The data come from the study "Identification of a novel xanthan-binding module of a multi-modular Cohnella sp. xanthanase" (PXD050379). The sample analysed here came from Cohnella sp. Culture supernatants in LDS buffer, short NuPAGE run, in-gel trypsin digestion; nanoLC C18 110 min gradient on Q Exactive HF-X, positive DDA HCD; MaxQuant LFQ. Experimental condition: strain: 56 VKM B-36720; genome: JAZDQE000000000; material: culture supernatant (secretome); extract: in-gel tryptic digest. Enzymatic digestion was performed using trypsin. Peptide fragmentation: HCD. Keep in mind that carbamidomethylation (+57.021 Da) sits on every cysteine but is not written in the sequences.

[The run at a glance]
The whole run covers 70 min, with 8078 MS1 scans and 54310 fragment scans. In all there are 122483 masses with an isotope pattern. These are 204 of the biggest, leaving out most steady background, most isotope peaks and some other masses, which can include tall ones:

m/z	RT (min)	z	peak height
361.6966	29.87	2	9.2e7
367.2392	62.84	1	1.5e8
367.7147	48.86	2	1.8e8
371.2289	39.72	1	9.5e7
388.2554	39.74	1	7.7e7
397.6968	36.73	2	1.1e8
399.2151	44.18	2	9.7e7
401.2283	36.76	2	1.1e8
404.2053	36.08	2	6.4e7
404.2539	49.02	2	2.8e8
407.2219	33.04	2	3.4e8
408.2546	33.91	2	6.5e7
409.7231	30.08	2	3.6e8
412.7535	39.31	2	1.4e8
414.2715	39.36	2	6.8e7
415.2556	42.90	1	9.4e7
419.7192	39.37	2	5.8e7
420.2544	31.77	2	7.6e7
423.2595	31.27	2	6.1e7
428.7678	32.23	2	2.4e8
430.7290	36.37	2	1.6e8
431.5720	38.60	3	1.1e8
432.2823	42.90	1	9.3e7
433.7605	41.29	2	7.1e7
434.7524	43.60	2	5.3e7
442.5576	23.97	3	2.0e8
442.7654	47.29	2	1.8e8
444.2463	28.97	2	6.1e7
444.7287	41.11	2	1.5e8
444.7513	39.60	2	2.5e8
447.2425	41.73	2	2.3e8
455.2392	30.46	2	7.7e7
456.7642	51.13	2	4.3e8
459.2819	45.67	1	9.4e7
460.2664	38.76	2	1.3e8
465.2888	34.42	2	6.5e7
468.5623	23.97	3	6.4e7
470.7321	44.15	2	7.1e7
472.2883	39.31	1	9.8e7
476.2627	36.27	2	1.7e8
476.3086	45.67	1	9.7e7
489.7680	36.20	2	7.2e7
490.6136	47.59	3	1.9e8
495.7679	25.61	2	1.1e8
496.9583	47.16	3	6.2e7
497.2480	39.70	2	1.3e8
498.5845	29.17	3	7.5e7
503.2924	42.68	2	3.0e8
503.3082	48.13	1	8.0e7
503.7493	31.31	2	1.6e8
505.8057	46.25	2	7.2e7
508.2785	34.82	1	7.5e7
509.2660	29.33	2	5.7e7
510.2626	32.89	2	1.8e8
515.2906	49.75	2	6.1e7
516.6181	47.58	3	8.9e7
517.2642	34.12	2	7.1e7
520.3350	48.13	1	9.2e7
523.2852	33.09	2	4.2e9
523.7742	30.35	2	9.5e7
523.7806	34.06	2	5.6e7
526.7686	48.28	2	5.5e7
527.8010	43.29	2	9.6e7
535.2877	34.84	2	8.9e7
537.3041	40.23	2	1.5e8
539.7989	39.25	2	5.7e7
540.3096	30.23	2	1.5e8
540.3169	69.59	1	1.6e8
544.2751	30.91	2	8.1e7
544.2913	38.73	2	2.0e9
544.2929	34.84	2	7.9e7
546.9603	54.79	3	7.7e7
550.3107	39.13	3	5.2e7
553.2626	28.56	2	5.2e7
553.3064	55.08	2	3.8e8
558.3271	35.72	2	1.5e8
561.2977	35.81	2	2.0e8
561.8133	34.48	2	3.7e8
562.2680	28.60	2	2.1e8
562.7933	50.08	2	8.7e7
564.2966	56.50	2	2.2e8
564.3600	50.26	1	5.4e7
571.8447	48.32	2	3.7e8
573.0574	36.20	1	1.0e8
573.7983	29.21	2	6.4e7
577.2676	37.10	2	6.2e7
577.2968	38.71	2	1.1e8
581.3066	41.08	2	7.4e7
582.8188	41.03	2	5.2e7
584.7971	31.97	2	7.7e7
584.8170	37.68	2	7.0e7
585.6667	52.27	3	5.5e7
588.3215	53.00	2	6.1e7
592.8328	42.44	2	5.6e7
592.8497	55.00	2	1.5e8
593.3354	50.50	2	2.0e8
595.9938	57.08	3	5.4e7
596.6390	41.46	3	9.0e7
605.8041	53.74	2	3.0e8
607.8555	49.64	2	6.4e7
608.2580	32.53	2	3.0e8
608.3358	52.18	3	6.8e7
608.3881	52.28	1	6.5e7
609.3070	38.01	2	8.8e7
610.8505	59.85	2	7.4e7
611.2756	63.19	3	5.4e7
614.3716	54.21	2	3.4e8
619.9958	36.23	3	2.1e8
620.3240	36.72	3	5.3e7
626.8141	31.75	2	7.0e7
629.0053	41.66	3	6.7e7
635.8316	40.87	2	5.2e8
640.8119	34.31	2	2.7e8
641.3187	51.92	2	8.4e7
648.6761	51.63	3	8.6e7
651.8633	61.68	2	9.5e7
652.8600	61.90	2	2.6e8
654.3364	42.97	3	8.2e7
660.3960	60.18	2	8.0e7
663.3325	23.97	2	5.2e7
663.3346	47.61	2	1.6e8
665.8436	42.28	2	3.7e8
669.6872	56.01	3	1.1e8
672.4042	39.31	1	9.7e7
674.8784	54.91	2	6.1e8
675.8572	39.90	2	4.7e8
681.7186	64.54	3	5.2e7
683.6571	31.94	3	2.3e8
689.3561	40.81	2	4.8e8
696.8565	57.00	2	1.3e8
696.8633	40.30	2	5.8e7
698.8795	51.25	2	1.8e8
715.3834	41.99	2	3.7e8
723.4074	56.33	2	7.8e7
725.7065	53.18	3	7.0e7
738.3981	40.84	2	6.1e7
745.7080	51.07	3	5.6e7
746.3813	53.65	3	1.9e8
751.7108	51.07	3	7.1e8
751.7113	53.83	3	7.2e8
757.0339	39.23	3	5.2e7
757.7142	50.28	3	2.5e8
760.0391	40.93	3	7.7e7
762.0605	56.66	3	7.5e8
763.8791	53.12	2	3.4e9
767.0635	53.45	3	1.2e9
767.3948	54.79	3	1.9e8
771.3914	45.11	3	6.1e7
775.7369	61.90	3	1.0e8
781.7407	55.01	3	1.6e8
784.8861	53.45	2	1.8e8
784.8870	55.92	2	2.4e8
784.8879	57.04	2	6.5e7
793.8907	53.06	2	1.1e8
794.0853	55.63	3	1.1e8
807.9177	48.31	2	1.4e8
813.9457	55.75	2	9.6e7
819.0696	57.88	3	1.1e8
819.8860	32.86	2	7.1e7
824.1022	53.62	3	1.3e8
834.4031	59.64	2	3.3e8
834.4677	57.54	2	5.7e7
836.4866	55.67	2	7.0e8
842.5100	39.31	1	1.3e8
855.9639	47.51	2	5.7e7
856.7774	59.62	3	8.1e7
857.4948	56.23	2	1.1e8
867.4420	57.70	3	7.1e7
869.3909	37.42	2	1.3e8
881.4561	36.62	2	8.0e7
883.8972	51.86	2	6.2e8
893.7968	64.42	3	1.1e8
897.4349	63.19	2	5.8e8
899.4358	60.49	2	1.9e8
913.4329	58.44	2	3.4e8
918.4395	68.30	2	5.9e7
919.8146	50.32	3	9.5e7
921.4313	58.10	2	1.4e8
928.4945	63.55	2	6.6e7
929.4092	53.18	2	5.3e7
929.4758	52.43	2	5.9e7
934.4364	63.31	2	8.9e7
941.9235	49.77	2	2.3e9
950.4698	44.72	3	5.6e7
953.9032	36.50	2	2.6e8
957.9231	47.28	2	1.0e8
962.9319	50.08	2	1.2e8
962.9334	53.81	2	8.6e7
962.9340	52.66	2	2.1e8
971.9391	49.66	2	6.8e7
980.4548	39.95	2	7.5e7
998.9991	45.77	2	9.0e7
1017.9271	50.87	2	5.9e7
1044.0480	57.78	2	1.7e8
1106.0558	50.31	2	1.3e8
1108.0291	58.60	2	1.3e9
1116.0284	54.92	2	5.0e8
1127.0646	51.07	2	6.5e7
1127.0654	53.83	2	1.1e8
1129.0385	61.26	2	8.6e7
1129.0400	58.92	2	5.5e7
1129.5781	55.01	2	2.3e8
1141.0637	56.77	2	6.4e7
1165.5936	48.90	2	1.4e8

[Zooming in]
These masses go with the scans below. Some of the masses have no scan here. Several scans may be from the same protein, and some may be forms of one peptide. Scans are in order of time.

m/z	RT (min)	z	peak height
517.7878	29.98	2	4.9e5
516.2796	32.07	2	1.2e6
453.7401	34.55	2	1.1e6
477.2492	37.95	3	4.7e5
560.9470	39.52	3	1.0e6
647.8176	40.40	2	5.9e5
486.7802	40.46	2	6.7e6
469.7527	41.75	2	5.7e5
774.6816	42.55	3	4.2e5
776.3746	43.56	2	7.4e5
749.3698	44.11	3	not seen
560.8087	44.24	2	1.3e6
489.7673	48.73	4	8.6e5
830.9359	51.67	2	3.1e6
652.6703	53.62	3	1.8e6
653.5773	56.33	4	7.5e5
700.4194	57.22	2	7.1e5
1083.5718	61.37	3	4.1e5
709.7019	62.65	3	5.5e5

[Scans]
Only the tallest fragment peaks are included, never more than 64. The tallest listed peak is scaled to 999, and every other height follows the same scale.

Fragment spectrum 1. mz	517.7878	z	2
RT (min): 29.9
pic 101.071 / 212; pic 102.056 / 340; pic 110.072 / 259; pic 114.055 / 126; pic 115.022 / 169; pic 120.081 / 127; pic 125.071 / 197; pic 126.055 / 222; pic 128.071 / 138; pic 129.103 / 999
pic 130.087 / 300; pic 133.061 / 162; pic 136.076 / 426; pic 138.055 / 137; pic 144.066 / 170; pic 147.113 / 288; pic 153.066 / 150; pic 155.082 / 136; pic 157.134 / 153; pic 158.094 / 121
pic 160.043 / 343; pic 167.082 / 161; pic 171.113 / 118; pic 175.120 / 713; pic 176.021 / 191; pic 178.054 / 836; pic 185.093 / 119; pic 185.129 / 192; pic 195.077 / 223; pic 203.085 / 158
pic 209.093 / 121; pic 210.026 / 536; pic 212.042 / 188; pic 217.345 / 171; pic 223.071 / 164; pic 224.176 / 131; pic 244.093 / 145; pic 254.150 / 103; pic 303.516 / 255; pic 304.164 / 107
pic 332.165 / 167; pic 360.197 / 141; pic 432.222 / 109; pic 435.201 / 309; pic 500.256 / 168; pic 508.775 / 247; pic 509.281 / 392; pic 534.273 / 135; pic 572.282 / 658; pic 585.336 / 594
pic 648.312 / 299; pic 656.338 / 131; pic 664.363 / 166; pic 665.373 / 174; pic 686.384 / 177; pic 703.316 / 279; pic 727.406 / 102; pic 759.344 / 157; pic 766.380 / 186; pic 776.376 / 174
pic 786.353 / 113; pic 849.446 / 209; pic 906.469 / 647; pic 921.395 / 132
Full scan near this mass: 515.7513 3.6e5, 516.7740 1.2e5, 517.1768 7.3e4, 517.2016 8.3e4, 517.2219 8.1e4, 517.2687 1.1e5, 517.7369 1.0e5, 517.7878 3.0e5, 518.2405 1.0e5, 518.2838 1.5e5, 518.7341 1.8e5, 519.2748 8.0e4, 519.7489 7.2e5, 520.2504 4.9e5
Match: KGYTPEAIR
Conf.: 0.95
Peak annotations: 175.12 = y1 | 906.47 = y8 | 585.34 = y5 | 136.08 = imm Y | 102.06 = imm E | 508.78 = precursor-H2O++ | 849.45 = y7 | 686.38 = y6 | 332.17 = b3-NH3 | 158.09 = y1-NH3 | 432.22 = b4-H2O
Likely co-fragmented peptide: IAM[Oxidation]MPDNAR (2+, m/z 517.74): 185.13 = b2 | 360.20 = y3 | 572.28 = y5 | 703.32 = y6 | 921.40 = y8

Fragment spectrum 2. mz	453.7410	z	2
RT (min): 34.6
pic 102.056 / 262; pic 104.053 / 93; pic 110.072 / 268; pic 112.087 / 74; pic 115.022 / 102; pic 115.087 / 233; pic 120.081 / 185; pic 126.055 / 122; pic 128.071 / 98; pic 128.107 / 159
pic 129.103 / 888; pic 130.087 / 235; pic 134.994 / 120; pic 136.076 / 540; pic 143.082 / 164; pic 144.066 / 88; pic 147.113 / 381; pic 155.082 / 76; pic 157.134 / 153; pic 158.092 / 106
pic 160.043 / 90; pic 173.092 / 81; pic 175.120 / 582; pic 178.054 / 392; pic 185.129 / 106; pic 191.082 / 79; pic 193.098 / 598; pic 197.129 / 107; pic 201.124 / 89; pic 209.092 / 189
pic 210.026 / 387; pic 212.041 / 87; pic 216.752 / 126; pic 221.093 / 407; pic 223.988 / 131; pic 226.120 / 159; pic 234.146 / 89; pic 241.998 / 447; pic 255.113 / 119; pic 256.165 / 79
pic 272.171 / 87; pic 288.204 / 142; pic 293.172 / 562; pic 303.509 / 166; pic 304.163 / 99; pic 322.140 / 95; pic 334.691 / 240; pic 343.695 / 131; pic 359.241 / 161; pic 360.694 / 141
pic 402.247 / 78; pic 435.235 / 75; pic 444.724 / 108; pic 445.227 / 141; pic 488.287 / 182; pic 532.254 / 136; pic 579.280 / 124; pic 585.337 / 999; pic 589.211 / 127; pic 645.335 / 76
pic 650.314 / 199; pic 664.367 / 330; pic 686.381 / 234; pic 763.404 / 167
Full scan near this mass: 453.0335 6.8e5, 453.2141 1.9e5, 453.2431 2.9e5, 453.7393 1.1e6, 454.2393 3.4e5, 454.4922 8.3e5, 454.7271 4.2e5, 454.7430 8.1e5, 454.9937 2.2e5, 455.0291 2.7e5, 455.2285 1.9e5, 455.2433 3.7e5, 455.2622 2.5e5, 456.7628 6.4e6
Against scan 1, this peptide measures about 128.09 Da lighter. Recurring here: scan 1's y1, y5 and y6.
Match: GYTPEAIR
Conf.: 0.99
Peak annotations: 585.34 = y5 | 193.10 = a2 | 175.12 = y1 | 293.17 = y5++ | 136.08 = imm Y | 221.09 = b2 | 102.06 = imm E | 334.69 = y6-H2O++ | 686.38 = y6 | 488.29 = y4 | 359.24 = y3 | 288.20 = y2 | 445.23 = precursor-NH3++ | 343.70 = y6++ | 158.09 = y1-NH3 | 322.14 = b3 | 112.09 = imm R-NH3

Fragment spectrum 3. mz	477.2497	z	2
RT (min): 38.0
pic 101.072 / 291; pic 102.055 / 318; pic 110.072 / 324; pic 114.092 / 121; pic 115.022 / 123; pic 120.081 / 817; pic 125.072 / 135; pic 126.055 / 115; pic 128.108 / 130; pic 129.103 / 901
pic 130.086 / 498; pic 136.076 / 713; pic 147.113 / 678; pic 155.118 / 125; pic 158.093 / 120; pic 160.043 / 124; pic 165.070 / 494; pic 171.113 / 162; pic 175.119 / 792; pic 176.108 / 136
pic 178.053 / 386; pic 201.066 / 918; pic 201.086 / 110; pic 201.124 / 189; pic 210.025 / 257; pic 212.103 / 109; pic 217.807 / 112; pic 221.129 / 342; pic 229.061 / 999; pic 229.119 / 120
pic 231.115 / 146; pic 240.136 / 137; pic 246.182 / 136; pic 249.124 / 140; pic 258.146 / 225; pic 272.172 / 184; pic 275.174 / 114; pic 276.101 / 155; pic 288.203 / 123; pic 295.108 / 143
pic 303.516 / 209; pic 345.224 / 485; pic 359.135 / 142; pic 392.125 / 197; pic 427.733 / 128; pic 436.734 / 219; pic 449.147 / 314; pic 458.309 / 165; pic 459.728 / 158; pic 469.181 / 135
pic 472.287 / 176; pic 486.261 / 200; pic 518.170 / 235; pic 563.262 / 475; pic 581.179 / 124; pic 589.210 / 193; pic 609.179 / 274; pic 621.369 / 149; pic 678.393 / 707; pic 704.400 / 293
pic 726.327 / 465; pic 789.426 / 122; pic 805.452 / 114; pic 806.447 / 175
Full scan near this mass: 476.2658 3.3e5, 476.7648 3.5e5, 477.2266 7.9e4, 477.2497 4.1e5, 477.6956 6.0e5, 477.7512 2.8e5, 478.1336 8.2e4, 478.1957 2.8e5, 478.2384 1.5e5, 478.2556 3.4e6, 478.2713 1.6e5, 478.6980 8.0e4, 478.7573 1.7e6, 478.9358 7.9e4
Match: M[Oxidation]QGYIGIR
Conf.: 0.99
Peak annotations: 175.12 = y1 | 136.08 = imm Y | 678.39 = y6 | 345.22 = y3 | 101.07 = imm Q | 806.45 = y7 | 458.31 = y4 | 276.10 = b2 | 621.37 = y5 | 288.20 = y2 | 789.43 = y7-NH3 | 158.09 = y1-NH3 | 212.10 = b2-CH4SO

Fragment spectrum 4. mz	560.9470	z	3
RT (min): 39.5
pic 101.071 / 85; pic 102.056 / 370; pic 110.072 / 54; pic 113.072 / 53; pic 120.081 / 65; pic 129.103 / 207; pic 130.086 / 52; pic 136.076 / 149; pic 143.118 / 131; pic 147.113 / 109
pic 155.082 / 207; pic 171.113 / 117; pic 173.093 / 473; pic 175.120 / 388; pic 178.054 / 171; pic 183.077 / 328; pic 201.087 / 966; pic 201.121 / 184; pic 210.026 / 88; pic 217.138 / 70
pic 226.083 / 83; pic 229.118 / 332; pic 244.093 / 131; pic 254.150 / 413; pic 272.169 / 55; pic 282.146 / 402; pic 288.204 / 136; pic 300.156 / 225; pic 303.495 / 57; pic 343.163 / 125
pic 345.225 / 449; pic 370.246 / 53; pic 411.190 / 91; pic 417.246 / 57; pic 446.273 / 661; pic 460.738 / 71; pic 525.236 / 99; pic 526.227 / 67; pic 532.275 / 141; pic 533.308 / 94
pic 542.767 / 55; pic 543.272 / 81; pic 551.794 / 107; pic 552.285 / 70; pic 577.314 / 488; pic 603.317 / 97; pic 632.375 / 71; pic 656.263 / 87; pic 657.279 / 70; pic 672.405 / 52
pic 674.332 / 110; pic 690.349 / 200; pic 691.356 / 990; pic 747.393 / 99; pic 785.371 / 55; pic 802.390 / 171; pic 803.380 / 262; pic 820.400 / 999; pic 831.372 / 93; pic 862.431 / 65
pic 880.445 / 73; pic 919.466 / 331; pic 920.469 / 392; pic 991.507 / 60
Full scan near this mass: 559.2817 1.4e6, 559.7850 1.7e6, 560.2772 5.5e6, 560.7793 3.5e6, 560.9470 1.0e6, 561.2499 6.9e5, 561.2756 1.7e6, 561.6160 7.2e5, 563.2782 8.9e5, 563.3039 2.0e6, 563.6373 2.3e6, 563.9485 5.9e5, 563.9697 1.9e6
Match: KGLAYVDDQSADEIR via the M+1 peak
Conf.: 0.85
Not ruled out: other (0.15)
Peak annotations: 691.36 = y6 M+1 | 175.12 = y1 | 102.06 = imm E | 690.35 = y6 | 136.08 = imm Y | 532.28 = y4 | 288.20 = y2 | 747.39 = b7 | 603.32 = y5 | 533.31 = b5 | 101.07 = imm Q | 632.38 = b6 | 862.43 = b8 | 417.25 = y3 | 370.25 = b4

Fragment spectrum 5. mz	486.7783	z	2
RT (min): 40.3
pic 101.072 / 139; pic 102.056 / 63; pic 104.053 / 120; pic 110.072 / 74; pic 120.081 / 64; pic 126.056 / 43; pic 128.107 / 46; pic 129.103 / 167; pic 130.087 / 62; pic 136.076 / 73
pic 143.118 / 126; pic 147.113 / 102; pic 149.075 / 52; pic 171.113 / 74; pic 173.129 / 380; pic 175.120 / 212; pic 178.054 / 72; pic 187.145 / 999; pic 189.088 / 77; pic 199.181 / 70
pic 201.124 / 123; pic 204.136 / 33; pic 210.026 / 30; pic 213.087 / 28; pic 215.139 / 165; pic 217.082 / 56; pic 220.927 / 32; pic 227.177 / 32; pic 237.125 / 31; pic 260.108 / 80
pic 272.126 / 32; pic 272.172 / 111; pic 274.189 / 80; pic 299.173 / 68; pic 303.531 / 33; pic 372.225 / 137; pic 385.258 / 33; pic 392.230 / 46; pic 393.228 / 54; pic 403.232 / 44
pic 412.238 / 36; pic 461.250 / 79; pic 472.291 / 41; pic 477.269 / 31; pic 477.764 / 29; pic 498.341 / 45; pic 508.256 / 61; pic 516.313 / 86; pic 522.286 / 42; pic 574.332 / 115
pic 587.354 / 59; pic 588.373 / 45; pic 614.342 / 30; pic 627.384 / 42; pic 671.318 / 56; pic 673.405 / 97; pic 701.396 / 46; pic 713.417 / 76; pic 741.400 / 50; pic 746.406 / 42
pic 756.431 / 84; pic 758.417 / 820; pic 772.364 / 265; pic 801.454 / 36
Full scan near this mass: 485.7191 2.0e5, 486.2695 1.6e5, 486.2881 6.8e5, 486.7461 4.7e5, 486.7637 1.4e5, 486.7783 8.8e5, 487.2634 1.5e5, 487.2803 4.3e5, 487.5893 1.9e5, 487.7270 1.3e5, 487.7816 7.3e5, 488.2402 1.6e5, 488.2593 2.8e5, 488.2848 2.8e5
Match: TIGNALEVR
Conf.: 0.99
Peak annotations: 187.15 = a2 | 758.42 = y7 | 175.12 = y1 | 215.14 = b2 | 516.31 = y4 | 274.19 = y2 | 299.17 = internal NAL | 102.06 = imm E | 587.35 = y5 | 701.40 = y6 | 403.23 = y3

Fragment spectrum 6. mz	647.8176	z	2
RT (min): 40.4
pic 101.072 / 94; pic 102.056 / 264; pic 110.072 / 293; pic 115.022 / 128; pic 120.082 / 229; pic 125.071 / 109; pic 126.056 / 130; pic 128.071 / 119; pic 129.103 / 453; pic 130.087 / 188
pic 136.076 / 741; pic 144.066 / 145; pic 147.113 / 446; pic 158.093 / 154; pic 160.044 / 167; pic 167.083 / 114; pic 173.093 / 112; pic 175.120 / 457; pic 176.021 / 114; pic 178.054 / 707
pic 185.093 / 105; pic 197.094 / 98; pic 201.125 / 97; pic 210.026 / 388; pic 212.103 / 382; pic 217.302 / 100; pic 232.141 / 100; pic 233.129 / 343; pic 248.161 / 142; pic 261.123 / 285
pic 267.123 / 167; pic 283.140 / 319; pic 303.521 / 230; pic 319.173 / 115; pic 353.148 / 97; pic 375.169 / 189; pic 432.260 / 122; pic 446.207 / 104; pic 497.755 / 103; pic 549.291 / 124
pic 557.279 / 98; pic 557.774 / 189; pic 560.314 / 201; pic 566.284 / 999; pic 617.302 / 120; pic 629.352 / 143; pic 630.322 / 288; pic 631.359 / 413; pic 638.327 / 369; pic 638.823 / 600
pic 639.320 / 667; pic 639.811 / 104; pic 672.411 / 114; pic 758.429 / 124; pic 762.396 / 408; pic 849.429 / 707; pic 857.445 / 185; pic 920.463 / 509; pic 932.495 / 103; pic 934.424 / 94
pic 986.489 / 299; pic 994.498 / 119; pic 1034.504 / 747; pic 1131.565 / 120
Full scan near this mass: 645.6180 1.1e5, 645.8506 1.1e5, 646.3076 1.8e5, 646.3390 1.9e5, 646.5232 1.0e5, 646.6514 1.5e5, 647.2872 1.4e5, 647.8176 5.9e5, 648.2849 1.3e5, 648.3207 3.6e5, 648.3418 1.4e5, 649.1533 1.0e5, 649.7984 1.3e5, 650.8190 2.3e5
Match: YPNASMAQLSGR
Conf.: 0.99
Peak annotations: 566.28 = y11++ | 1034.50 = y10 | 136.08 = imm Y | 849.43 = y8 | 920.46 = y9 | 175.12 = y1 | 631.36 = y6 | 762.40 = y7 | 212.10 = internal PN | 233.13 = a2 | 283.14 = internal PNA | 261.12 = b2 | 560.31 = y5 | 375.17 = b3 | 557.77 = y11-NH3++ | 158.09 = y1-NH3 | 432.26 = y4 | 1131.57 = y11 | 319.17 = y3 | 446.21 = b4 | 232.14 = y2 | 557.28 = y11-H2O++ | 201.13 = internal LS | 101.07 = imm Q

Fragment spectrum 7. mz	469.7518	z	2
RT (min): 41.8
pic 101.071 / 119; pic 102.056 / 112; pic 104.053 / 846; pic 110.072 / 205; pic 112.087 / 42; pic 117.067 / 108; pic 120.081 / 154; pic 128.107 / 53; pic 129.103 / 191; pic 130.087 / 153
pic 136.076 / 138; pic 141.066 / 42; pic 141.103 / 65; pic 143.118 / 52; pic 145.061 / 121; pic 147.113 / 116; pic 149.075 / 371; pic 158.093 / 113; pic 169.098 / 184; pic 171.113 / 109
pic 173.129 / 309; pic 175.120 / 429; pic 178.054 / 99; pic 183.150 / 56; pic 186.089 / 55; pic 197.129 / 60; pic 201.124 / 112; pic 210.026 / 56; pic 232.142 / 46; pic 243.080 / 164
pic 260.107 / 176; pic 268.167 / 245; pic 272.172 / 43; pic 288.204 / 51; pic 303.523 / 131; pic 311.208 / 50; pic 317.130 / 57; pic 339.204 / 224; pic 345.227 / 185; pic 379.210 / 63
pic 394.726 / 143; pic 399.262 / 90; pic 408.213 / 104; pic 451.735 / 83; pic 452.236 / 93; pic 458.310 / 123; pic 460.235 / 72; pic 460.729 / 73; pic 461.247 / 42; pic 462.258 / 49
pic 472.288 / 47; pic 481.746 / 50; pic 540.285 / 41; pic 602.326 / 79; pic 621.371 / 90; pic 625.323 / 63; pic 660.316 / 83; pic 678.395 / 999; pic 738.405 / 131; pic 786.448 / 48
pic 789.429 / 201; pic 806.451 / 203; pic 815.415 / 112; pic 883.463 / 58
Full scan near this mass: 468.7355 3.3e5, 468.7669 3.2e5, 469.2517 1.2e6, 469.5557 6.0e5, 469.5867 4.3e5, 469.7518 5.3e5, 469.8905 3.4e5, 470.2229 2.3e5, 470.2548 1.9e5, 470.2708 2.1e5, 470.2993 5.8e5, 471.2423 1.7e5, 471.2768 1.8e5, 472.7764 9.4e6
Match: MQGYIGIR via the M+1 peak
Conf.: 0.99
Peak annotations: 678.40 = y6 | 104.05 = imm M | 175.12 = y1 | 806.45 = y7 | 789.43 = y7-NH3 | 345.23 = y3 | 260.11 = b2 | 243.08 = b2-NH3 | 136.08 = imm Y | 458.31 = y4 | 101.07 = imm Q | 158.09 = y1-NH3 | 171.11 = internal IG | 621.37 = y5 | 460.73 = precursor-NH3++ | 460.24 = precursor-H2O++ | 317.13 = b3 | 186.09 = internal QG | 143.12 = internal IG-CO | 288.20 = y2 | 112.09 = imm R-NH3

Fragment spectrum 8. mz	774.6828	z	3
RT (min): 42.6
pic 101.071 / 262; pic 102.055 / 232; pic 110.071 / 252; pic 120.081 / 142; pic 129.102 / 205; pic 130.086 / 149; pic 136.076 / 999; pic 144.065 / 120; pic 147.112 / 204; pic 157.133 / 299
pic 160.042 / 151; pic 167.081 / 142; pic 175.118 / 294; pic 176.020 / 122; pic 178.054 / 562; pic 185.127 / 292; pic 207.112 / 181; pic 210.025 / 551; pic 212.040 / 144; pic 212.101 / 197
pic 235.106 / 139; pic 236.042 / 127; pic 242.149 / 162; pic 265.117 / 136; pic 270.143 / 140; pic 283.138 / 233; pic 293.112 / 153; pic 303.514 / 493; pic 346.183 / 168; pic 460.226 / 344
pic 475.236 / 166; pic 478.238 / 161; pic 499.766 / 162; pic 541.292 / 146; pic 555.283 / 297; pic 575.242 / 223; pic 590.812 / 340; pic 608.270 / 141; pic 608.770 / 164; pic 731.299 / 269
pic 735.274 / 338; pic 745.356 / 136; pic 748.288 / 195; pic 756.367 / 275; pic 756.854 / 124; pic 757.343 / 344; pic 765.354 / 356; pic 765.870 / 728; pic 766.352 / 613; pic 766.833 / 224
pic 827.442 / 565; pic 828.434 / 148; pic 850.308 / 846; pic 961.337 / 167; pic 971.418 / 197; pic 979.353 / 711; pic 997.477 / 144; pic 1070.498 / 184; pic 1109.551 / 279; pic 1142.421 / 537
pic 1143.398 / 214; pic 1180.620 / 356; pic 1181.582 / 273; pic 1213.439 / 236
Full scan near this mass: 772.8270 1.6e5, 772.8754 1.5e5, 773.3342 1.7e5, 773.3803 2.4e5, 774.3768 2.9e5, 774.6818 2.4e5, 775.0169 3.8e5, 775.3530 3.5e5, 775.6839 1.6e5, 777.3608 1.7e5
Match: IAGSLHFTPGQAYEDCDNGNR
Conf.: 0.99
Peak annotations: 136.08 = imm Y | 850.31 = y7 | 979.35 = y8 | 827.44 = b8 | 1142.42 = y9 | 1180.62 = b12 | 460.23 = y4 | 590.81 = b12++ | 735.27 = y6 | 157.13 = a2 | 555.28 = b11++ | 175.12 = y1 | 185.13 = b2 | 101.07 = imm Q | 110.07 = imm H | 1213.44 = y10 | 283.14 = internal PGQ | 102.06 = imm E | 575.24 = y5 | 748.29 = y13++ | 207.11 = internal AY-CO | 346.18 = y3 | 961.34 = y8-H2O | 242.15 = b3 | 293.11 = internal YE | 120.08 = imm F | 235.11 = internal AY | 265.12 = internal YE-CO

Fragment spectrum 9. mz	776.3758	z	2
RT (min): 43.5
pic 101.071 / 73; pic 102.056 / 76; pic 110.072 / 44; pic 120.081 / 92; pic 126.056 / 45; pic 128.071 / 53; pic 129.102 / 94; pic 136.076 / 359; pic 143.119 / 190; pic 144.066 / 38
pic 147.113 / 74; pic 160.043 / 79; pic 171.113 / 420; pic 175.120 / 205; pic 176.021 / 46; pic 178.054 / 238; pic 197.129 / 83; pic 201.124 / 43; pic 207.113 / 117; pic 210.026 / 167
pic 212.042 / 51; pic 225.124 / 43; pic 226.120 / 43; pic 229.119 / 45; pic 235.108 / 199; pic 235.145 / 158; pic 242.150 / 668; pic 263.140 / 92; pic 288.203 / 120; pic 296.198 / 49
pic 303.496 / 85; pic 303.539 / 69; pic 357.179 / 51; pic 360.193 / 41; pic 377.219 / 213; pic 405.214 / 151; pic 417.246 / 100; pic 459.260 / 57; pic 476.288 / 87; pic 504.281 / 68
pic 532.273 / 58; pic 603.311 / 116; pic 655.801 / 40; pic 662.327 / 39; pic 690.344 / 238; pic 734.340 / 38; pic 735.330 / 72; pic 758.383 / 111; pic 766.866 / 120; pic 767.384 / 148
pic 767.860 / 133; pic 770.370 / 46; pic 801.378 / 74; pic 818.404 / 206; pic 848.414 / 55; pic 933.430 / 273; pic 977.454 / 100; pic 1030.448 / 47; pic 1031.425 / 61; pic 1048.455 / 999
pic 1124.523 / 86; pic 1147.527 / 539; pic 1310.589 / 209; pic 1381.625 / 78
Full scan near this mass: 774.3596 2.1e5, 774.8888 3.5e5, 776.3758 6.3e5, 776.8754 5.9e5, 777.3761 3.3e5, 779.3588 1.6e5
Match: GLAYVDDQSADEIR
Conf.: 0.99
Peak annotations: 1048.46 = y9 | 242.15 = b3 | 1147.53 = y10 | 171.11 = b2 | 136.08 = imm Y | 933.43 = y8 | 690.34 = y6 | 377.22 = a4 | 1310.59 = y11 | 818.40 = y7 | 175.12 = y1 | 235.11 = internal AY | 143.12 = a2 | 235.15 = internal YV-CO | 405.21 = b4 | 767.86 = precursor-NH3++ | 288.20 = y2 | 207.11 = internal AY-CO | 603.31 = y5 | 417.25 = y3 | 263.14 = internal YV | 476.29 = a5 | 1381.63 = y12 | 102.06 = imm E | 801.38 = y7-NH3 | 101.07 = imm Q | 504.28 = b5 | 1031.43 = y9-NH3 | 532.27 = y4 | 1030.45 = y9-H2O | 655.80 = y11++ | 734.34 = b7

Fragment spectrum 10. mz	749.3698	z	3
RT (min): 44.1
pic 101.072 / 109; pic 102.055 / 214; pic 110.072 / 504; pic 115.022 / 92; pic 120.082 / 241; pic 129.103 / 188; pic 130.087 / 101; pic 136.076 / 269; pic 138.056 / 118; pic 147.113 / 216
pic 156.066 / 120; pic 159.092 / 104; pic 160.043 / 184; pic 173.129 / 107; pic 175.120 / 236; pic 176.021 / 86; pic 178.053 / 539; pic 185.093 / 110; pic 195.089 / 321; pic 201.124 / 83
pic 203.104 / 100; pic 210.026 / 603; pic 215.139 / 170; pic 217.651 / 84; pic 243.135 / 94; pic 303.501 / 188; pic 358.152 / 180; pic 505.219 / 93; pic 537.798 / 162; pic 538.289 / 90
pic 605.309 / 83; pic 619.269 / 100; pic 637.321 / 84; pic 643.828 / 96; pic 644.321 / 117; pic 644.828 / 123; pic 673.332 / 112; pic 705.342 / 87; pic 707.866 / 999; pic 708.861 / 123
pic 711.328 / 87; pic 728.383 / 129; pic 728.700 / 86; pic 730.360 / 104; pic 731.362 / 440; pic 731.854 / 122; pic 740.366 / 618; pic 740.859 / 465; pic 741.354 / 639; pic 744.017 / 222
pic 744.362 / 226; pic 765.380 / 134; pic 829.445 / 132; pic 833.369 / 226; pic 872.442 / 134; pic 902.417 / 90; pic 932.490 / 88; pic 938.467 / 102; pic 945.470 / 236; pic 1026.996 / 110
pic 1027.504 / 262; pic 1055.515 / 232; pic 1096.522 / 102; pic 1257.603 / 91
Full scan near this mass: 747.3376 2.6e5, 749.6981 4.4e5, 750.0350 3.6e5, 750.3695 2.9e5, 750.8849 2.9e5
Match: HGYFNVDPKDSAPGRPAFN[Deamidated]R
Conf.: 0.50
Not ruled out: HGYFNVDPKDSAPGRPAFNR via the M+1 peak (0.15); other (0.35)
Peak annotations, assuming the first: 110.07 = imm H | 195.09 = b2 | 136.08 = imm Y | 1027.50 = b19-H2O++ | 120.08 = imm F | 175.12 = y1 | 833.37 = b7 | 358.15 = b3 | 619.27 = b5 | 505.22 = b4 | 605.31 = y5

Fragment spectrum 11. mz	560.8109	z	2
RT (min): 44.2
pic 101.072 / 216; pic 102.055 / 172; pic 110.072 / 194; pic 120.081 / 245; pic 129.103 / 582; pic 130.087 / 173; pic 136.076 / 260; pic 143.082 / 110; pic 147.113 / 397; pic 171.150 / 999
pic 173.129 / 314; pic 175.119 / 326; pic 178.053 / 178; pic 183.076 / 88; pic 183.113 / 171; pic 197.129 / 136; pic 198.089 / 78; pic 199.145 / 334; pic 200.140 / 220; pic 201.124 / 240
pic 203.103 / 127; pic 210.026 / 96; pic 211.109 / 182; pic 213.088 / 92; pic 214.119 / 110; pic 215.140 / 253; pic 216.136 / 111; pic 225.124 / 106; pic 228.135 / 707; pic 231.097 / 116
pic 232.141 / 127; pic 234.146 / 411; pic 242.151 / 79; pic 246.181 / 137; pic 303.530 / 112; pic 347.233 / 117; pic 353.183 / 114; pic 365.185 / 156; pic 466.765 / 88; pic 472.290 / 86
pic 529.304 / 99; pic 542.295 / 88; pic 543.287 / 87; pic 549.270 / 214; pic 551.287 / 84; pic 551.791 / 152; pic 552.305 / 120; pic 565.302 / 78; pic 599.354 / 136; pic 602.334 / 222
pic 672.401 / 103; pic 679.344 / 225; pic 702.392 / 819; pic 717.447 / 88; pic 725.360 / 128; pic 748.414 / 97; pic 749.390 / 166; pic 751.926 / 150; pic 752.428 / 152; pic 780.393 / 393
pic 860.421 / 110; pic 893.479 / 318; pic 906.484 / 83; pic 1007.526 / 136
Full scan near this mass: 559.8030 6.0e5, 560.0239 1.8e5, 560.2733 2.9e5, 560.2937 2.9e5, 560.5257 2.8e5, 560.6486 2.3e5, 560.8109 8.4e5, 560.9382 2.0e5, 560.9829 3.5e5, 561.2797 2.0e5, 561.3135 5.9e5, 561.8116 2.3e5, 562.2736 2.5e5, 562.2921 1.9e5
Match: LNLTNTVMSK
Conf.: 0.99
Peak annotations: 228.14 = b2 | 129.10 = y1-H2O | 234.15 = y2 | 147.11 = y1 | 780.39 = y7 | 893.48 = y8 | 679.34 = y6 | 200.14 = a2 | 211.11 = b2-NH3 | 130.09 = y1-NH3 | 365.19 = y3 | 1007.53 = y9 | 216.14 = y2-H2O | 565.30 = y5

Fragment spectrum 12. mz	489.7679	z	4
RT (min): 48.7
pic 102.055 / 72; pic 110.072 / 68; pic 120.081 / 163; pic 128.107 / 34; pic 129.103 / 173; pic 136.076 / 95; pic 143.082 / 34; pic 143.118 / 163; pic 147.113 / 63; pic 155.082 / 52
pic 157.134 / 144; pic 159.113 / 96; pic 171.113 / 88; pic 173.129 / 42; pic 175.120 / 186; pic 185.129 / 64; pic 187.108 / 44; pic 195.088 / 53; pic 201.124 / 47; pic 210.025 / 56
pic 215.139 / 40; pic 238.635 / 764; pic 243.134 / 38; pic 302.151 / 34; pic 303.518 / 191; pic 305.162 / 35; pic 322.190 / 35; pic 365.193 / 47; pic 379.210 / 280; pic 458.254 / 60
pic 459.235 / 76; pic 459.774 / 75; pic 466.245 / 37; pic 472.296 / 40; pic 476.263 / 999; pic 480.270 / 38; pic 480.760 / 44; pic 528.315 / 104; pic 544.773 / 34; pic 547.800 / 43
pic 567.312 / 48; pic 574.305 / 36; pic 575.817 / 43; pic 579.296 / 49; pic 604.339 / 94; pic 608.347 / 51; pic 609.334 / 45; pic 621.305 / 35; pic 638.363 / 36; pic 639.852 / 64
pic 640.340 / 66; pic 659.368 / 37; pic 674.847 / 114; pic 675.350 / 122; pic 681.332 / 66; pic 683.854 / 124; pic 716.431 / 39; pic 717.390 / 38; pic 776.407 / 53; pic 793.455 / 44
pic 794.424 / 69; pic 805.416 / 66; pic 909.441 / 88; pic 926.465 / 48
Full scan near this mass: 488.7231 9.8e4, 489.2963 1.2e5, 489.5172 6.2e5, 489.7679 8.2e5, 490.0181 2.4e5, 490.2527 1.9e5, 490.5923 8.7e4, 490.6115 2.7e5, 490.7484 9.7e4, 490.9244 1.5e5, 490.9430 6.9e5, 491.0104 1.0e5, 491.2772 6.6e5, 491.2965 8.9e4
Match: GLGHTGGTIDKLESIPGFR via the M+1 peak
Conf.: 0.99
Peak annotations: 476.26 = y4 | 238.64 = y4++ | 379.21 = y3 | 175.12 = y1 | 143.12 = a2 | 120.08 = imm F | 683.85 = b14++ | 675.35 = b14-H2O++ M+1 | 674.85 = b14-H2O++ | 171.11 = b2 | 909.44 = b10 | 459.24 = y4-NH3 | 102.06 = imm E | 794.42 = b9 | 110.07 = imm H | 805.42 = y7 | 681.33 = b8 | 640.34 = b13++ | 458.25 = y4-H2O | 195.09 = internal GH | 776.41 = b9-H2O | 155.08 = internal PG | 201.12 = internal SI | 365.19 = b4 | 575.82 = b12++ | 173.13 = internal SI-CO | 215.14 = internal TI | 243.13 = internal LE | 466.25 = b5 | 305.16 = y2-NH3 | 322.19 = y2 | 302.15 = internal PGF

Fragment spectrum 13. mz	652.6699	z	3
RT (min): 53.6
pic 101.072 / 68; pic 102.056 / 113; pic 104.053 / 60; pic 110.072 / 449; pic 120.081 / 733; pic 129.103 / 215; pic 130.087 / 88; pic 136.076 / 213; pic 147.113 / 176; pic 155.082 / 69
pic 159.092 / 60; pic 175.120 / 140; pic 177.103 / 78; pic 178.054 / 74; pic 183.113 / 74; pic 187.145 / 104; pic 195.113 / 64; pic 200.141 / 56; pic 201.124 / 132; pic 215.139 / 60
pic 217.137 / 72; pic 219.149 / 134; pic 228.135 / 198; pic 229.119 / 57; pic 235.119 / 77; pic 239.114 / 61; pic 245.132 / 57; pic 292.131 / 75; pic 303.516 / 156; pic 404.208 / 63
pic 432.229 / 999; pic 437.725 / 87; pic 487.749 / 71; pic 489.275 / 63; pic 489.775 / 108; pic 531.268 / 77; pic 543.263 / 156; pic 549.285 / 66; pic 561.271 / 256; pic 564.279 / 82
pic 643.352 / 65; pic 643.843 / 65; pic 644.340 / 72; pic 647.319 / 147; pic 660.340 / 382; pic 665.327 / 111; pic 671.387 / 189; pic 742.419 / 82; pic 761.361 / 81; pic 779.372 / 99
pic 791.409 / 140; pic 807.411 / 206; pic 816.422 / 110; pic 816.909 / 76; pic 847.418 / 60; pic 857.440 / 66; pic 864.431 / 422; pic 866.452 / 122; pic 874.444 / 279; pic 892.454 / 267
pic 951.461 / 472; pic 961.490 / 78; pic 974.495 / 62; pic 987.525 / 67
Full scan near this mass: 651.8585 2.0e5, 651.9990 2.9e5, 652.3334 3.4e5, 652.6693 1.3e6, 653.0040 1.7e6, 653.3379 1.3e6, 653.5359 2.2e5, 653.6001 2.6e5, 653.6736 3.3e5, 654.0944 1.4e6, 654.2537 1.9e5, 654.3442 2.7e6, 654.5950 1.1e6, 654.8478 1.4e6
Match: INPHSLETLSGFVEPGMK
Conf.: 0.99
Peak annotations: 432.23 = y4 | 120.08 = imm F | 951.46 = y9 | 110.07 = imm H | 864.43 = y8 | 660.34 = y6 | 874.44 = b8-H2O | 892.45 = b8 | 561.27 = y5 | 129.10 = y1-H2O | 807.41 = y7 | 228.14 = b2 | 147.11 = y1 | 543.26 = y5-H2O | 791.41 = b7 | 201.12 = internal SL | 102.06 = imm E | 665.33 = internal PHSLET | 187.15 = internal TL-CO | 130.09 = y1-NH3 | 437.73 = b8-H2O++ | 564.28 = internal PHSLE | 235.12 = internal PH | 531.27 = b5-H2O | 292.13 = internal SGF | 183.11 = internal SL-H2O | 155.08 = internal PG | 987.53 = b9-H2O | 549.29 = b5 | 404.21 = y7++ | 104.05 = imm M | 215.14 = internal TL | 229.12 = internal VE | 200.14 = a2

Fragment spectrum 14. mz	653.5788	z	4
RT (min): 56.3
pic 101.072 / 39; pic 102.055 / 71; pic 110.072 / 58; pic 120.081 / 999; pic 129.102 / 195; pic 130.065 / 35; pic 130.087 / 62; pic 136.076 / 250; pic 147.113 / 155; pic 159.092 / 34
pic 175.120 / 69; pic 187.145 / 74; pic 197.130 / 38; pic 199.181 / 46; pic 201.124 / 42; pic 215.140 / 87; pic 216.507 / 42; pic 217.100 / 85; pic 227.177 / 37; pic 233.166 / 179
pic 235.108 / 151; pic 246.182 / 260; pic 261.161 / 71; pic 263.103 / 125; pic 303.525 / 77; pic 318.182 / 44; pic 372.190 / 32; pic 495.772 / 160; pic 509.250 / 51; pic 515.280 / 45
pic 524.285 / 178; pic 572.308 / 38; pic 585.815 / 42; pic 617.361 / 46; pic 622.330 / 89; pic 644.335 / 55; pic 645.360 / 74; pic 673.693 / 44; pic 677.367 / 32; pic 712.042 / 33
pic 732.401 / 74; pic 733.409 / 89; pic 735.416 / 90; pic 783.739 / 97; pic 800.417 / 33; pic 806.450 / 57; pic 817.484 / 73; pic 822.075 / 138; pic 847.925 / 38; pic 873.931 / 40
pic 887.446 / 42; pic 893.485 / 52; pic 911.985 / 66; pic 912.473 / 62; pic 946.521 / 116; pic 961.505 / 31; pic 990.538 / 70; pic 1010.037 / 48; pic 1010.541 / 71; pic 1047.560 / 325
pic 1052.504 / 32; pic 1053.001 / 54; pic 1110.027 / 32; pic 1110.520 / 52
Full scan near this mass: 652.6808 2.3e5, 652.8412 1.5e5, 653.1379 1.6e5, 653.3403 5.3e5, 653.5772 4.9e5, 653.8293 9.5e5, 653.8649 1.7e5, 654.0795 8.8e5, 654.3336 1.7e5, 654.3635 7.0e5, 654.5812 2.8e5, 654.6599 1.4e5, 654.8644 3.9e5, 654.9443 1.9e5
Match: FDDTNPVKED[Methyl]VEYVESIKQDVK
Conf.: 0.40
Not ruled out: FDDTNPVKE[Methyl]DVEYVESIKQDVK (0.25); FDDTNPVKEDVE[Methyl]YVESIKQDVK (0.20); other (0.15)
Peak annotations, assuming the first: 120.08 = imm F | 246.18 = y2 | 136.08 = imm Y | 129.10 = y1-H2O | 147.11 = y1 | 235.11 = a2 | 822.08 = y21+++ | 263.10 = b2 | 946.52 = y8 | 783.74 = y20+++ | 817.48 = y7 | 1010.54 = y17++ M+1 | 102.06 = imm E | 911.99 = y15++ | 130.09 = y1-NH3 | 1053.00 = b18-H2O++ | 1010.04 = y17++ | 617.36 = y5 | 673.69 = y17+++ | 201.12 = internal SI | 101.07 = imm Q | 197.13 = internal PV | 847.93 = y14++ | 372.19 = internal KQD | 961.51 = y16++

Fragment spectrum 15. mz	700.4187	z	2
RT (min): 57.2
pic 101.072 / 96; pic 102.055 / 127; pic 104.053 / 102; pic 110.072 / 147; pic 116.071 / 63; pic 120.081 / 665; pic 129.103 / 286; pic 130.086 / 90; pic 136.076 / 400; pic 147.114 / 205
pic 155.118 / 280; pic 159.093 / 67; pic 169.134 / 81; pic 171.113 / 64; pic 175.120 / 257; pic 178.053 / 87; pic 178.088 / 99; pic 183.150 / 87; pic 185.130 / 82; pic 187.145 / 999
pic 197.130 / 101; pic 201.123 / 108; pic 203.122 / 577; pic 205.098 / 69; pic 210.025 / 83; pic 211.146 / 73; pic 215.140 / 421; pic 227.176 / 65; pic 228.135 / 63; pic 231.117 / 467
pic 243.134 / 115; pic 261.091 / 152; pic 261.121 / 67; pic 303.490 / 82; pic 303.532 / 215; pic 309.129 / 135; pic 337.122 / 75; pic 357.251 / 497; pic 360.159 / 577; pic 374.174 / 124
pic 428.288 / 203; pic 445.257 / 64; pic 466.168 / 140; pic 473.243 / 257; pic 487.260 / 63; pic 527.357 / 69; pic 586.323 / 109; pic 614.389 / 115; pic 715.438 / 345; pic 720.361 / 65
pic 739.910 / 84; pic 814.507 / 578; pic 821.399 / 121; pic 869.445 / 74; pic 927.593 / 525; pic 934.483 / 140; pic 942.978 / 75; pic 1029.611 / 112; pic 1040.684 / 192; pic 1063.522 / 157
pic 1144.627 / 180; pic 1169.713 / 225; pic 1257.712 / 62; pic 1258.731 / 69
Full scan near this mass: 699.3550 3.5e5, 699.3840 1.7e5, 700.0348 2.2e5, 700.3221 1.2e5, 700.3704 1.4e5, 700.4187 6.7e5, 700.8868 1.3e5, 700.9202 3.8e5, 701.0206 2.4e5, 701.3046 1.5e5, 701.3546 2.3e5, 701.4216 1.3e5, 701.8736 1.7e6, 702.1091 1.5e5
Match: VMEIIVTSVAPLK
Conf.: 0.99
Peak annotations: 814.51 = y8 | 203.12 = a2 | 360.16 = b3 | 927.59 = y9 | 357.25 = y3 | 231.12 = b2 | 215.14 = internal EI-CO | 715.44 = y7 | 129.10 = y1-H2O | 473.24 = b4 | 1169.71 = y11 | 147.11 = y1 | 428.29 = y4 | 1040.68 = y10 | 261.09 = internal ME | 102.06 = imm E | 374.17 = internal MEI | 243.13 = internal EI | 614.39 = y6 | 586.32 = b5 | 201.12 = internal VT | 104.05 = imm M | 130.09 = y1-NH3 | 183.15 = internal PL-CO | 211.15 = internal PL | 527.36 = y5 | 227.18 = internal II | 171.11 = internal VA | 487.26 = internal MEII

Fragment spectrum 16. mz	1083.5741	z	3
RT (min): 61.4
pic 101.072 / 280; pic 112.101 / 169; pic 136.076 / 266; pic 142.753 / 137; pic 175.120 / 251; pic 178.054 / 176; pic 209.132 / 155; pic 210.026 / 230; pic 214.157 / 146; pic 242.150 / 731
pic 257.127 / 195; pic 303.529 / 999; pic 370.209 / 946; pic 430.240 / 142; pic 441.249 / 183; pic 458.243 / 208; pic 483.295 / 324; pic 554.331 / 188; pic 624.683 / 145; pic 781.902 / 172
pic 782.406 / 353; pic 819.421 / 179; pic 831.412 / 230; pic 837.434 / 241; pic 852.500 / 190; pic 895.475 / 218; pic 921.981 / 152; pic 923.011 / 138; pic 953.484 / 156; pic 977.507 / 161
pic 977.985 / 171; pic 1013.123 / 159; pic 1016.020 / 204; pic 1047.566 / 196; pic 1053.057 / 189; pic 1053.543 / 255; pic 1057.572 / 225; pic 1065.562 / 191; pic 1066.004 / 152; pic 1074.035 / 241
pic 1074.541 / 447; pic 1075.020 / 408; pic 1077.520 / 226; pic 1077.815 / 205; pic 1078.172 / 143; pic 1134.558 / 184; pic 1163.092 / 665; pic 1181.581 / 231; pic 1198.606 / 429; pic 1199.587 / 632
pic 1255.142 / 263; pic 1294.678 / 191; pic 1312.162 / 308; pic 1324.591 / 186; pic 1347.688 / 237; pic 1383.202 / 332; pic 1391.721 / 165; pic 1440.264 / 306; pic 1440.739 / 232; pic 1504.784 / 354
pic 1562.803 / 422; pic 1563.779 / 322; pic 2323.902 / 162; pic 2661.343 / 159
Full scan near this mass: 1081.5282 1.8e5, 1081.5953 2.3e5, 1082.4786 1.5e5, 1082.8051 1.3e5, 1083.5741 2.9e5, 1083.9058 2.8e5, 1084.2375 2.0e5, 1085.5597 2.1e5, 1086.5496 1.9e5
Match: IQQLAANLAGYSVN[Deamidated]VQPGEHVLIEMIGPER via the M+1 peak
Conf.: 0.75
Not ruled out: IQQLAANLAGYSVNVQ[Deamidated]PGEHVLIEMIGPER via the M+1 peak (0.15)
Peak annotations, assuming the first: 370.21 = b3 | 242.15 = b2 | 1163.09 = y21++ | 1198.61 = y22++ | 1383.20 = y26++ | 483.30 = b4 | 1312.16 = y24++ | 101.07 = imm Q | 136.08 = imm Y | 1255.14 = y23++ | 175.12 = y1 | 1347.69 = y25++ | 831.41 = y7 | 1057.57 = y9 | 458.24 = y4 | 257.13 = internal AAN | 852.50 = b8 | 1053.06 = y19++ | 554.33 = b5 | 1134.56 = y20++ | 441.25 = internal QQLA | 214.16 = a2

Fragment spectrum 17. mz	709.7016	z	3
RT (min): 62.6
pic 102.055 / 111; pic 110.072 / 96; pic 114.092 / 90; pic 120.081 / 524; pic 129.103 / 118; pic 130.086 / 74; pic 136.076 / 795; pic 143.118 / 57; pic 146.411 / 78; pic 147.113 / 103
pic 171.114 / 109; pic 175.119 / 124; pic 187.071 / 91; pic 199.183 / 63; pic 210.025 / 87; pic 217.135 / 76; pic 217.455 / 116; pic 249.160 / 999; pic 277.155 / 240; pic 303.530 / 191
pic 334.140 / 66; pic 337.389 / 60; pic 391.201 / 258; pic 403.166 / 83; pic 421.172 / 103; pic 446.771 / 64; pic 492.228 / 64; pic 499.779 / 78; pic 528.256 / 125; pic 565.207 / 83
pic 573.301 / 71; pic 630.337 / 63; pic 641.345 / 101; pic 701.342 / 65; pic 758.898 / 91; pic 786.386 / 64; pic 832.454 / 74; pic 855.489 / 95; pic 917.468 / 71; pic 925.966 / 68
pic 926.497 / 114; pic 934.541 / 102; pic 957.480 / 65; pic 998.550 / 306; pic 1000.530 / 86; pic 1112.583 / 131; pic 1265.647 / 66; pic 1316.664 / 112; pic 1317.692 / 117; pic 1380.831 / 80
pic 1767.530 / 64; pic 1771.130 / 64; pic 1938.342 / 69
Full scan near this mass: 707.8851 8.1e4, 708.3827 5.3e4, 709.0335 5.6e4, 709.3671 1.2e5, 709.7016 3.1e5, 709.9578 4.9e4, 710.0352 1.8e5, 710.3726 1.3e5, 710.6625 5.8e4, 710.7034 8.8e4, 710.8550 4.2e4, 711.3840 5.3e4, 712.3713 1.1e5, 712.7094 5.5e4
Match: YIGEFSLGFNPYILHPMK via the M+1 peak
Conf.: 0.90
Peak annotations: 249.16 = a2 | 136.08 = imm Y | 120.08 = imm F | 998.55 = y8 | 277.16 = b2 | 1112.58 = y9 | 129.10 = y1-H2O | 1316.66 = y11 | 102.06 = imm E | 171.11 = internal IG | 421.17 = internal GEFS | 147.11 = y1 | 110.07 = imm H | 758.90 = y13++ | 187.07 = internal GE | 499.78 = y8++ | 130.09 = y1-NH3 | 334.14 = internal GEF | 630.34 = y10++ | 143.12 = internal IG-CO

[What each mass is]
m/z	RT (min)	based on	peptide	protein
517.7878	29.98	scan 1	KGYTPEAIR	glnS
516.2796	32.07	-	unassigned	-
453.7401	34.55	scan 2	GYTPEAIR	glnS
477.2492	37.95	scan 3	M[Oxidation]QGYIGIR	Aminopeptidase (A0ABT6TJN7)
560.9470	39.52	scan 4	KGLAYVDDQSADEIR via the M+1 peak	glnS
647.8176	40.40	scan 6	YPNASMAQLSGR	Aminopeptidase (A0ABT6TJN7)
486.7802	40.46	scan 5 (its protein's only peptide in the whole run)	TIGNALEVR	Pyrimidine-nucleoside phosphorylase (A0ABT6THU9) (rests on one peptide)
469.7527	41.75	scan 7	MQGYIGIR via the M+1 peak	Aminopeptidase (A0ABT6TJN7)
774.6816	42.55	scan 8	IAGSLHFTPGQAYEDCDNGNR	Aminopeptidase (A0ABT6TJN7)
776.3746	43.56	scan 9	GLAYVDDQSADEIR	glnS
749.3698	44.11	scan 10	HGYFNVDPKDSAPGRPAFN[Deamidated]R (uncertain)	glnS, if the peptide is right
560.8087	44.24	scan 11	LNLTNTVMSK	glnS
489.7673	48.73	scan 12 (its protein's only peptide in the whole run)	GLGHTGGTIDKLESIPGFR via the M+1 peak	Pyrimidine-nucleoside phosphorylase (A0ABT6THU9) (rests on one peptide)
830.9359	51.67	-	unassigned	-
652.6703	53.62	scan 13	INPHSLETLSGFVEPGMK	glnS
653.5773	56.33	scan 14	FDDTNPVKED[Methyl]VEYVESIKQDVK (site uncertain)	glnS
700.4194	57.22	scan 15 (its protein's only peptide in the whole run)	VMEIIVTSVAPLK	ABC transporter permease (A0ABT6TQG9) (rests on one peptide)
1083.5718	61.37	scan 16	IQQLAANLAGYSVN[Deamidated]VQPGEHVLIEMIGPER via the M+1 peak (uncertain)	Aminopeptidase (A0ABT6TJN7)
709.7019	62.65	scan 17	YIGEFSLGFNPYILHPMK via the M+1 peak	Aminopeptidase (A0ABT6TJN7)

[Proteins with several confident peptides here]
- Scans 1, 2, 4, 9, 11, 13 and 14: 7 peptides of Glutamine--tRNA ligase (glnS, A0ABT6TI55, Cohnella hashimotonis). These scans cover residues 69-90, 119-133, 264-273, 302-310 and 498-515 of its 560 residues. Scan 10 may belong here too.
- Scans 3, 6, 7, 8, 16 and 17: 5 peptides of Aminopeptidase (KB449_15895, A0ABT6TJN7, Cohnella hashimotonis). These scans cover residues 6-35, 88-95, 138-149, 279-296 and 304-324 of its 371 residues.
- Scans 5 and 12: 2 peptides of Pyrimidine-nucleoside phosphorylase (KB449_10610, A0ABT6THU9, Cohnella hashimotonis). These scans cover residues 113-131 and 246-254 of its 435 residues.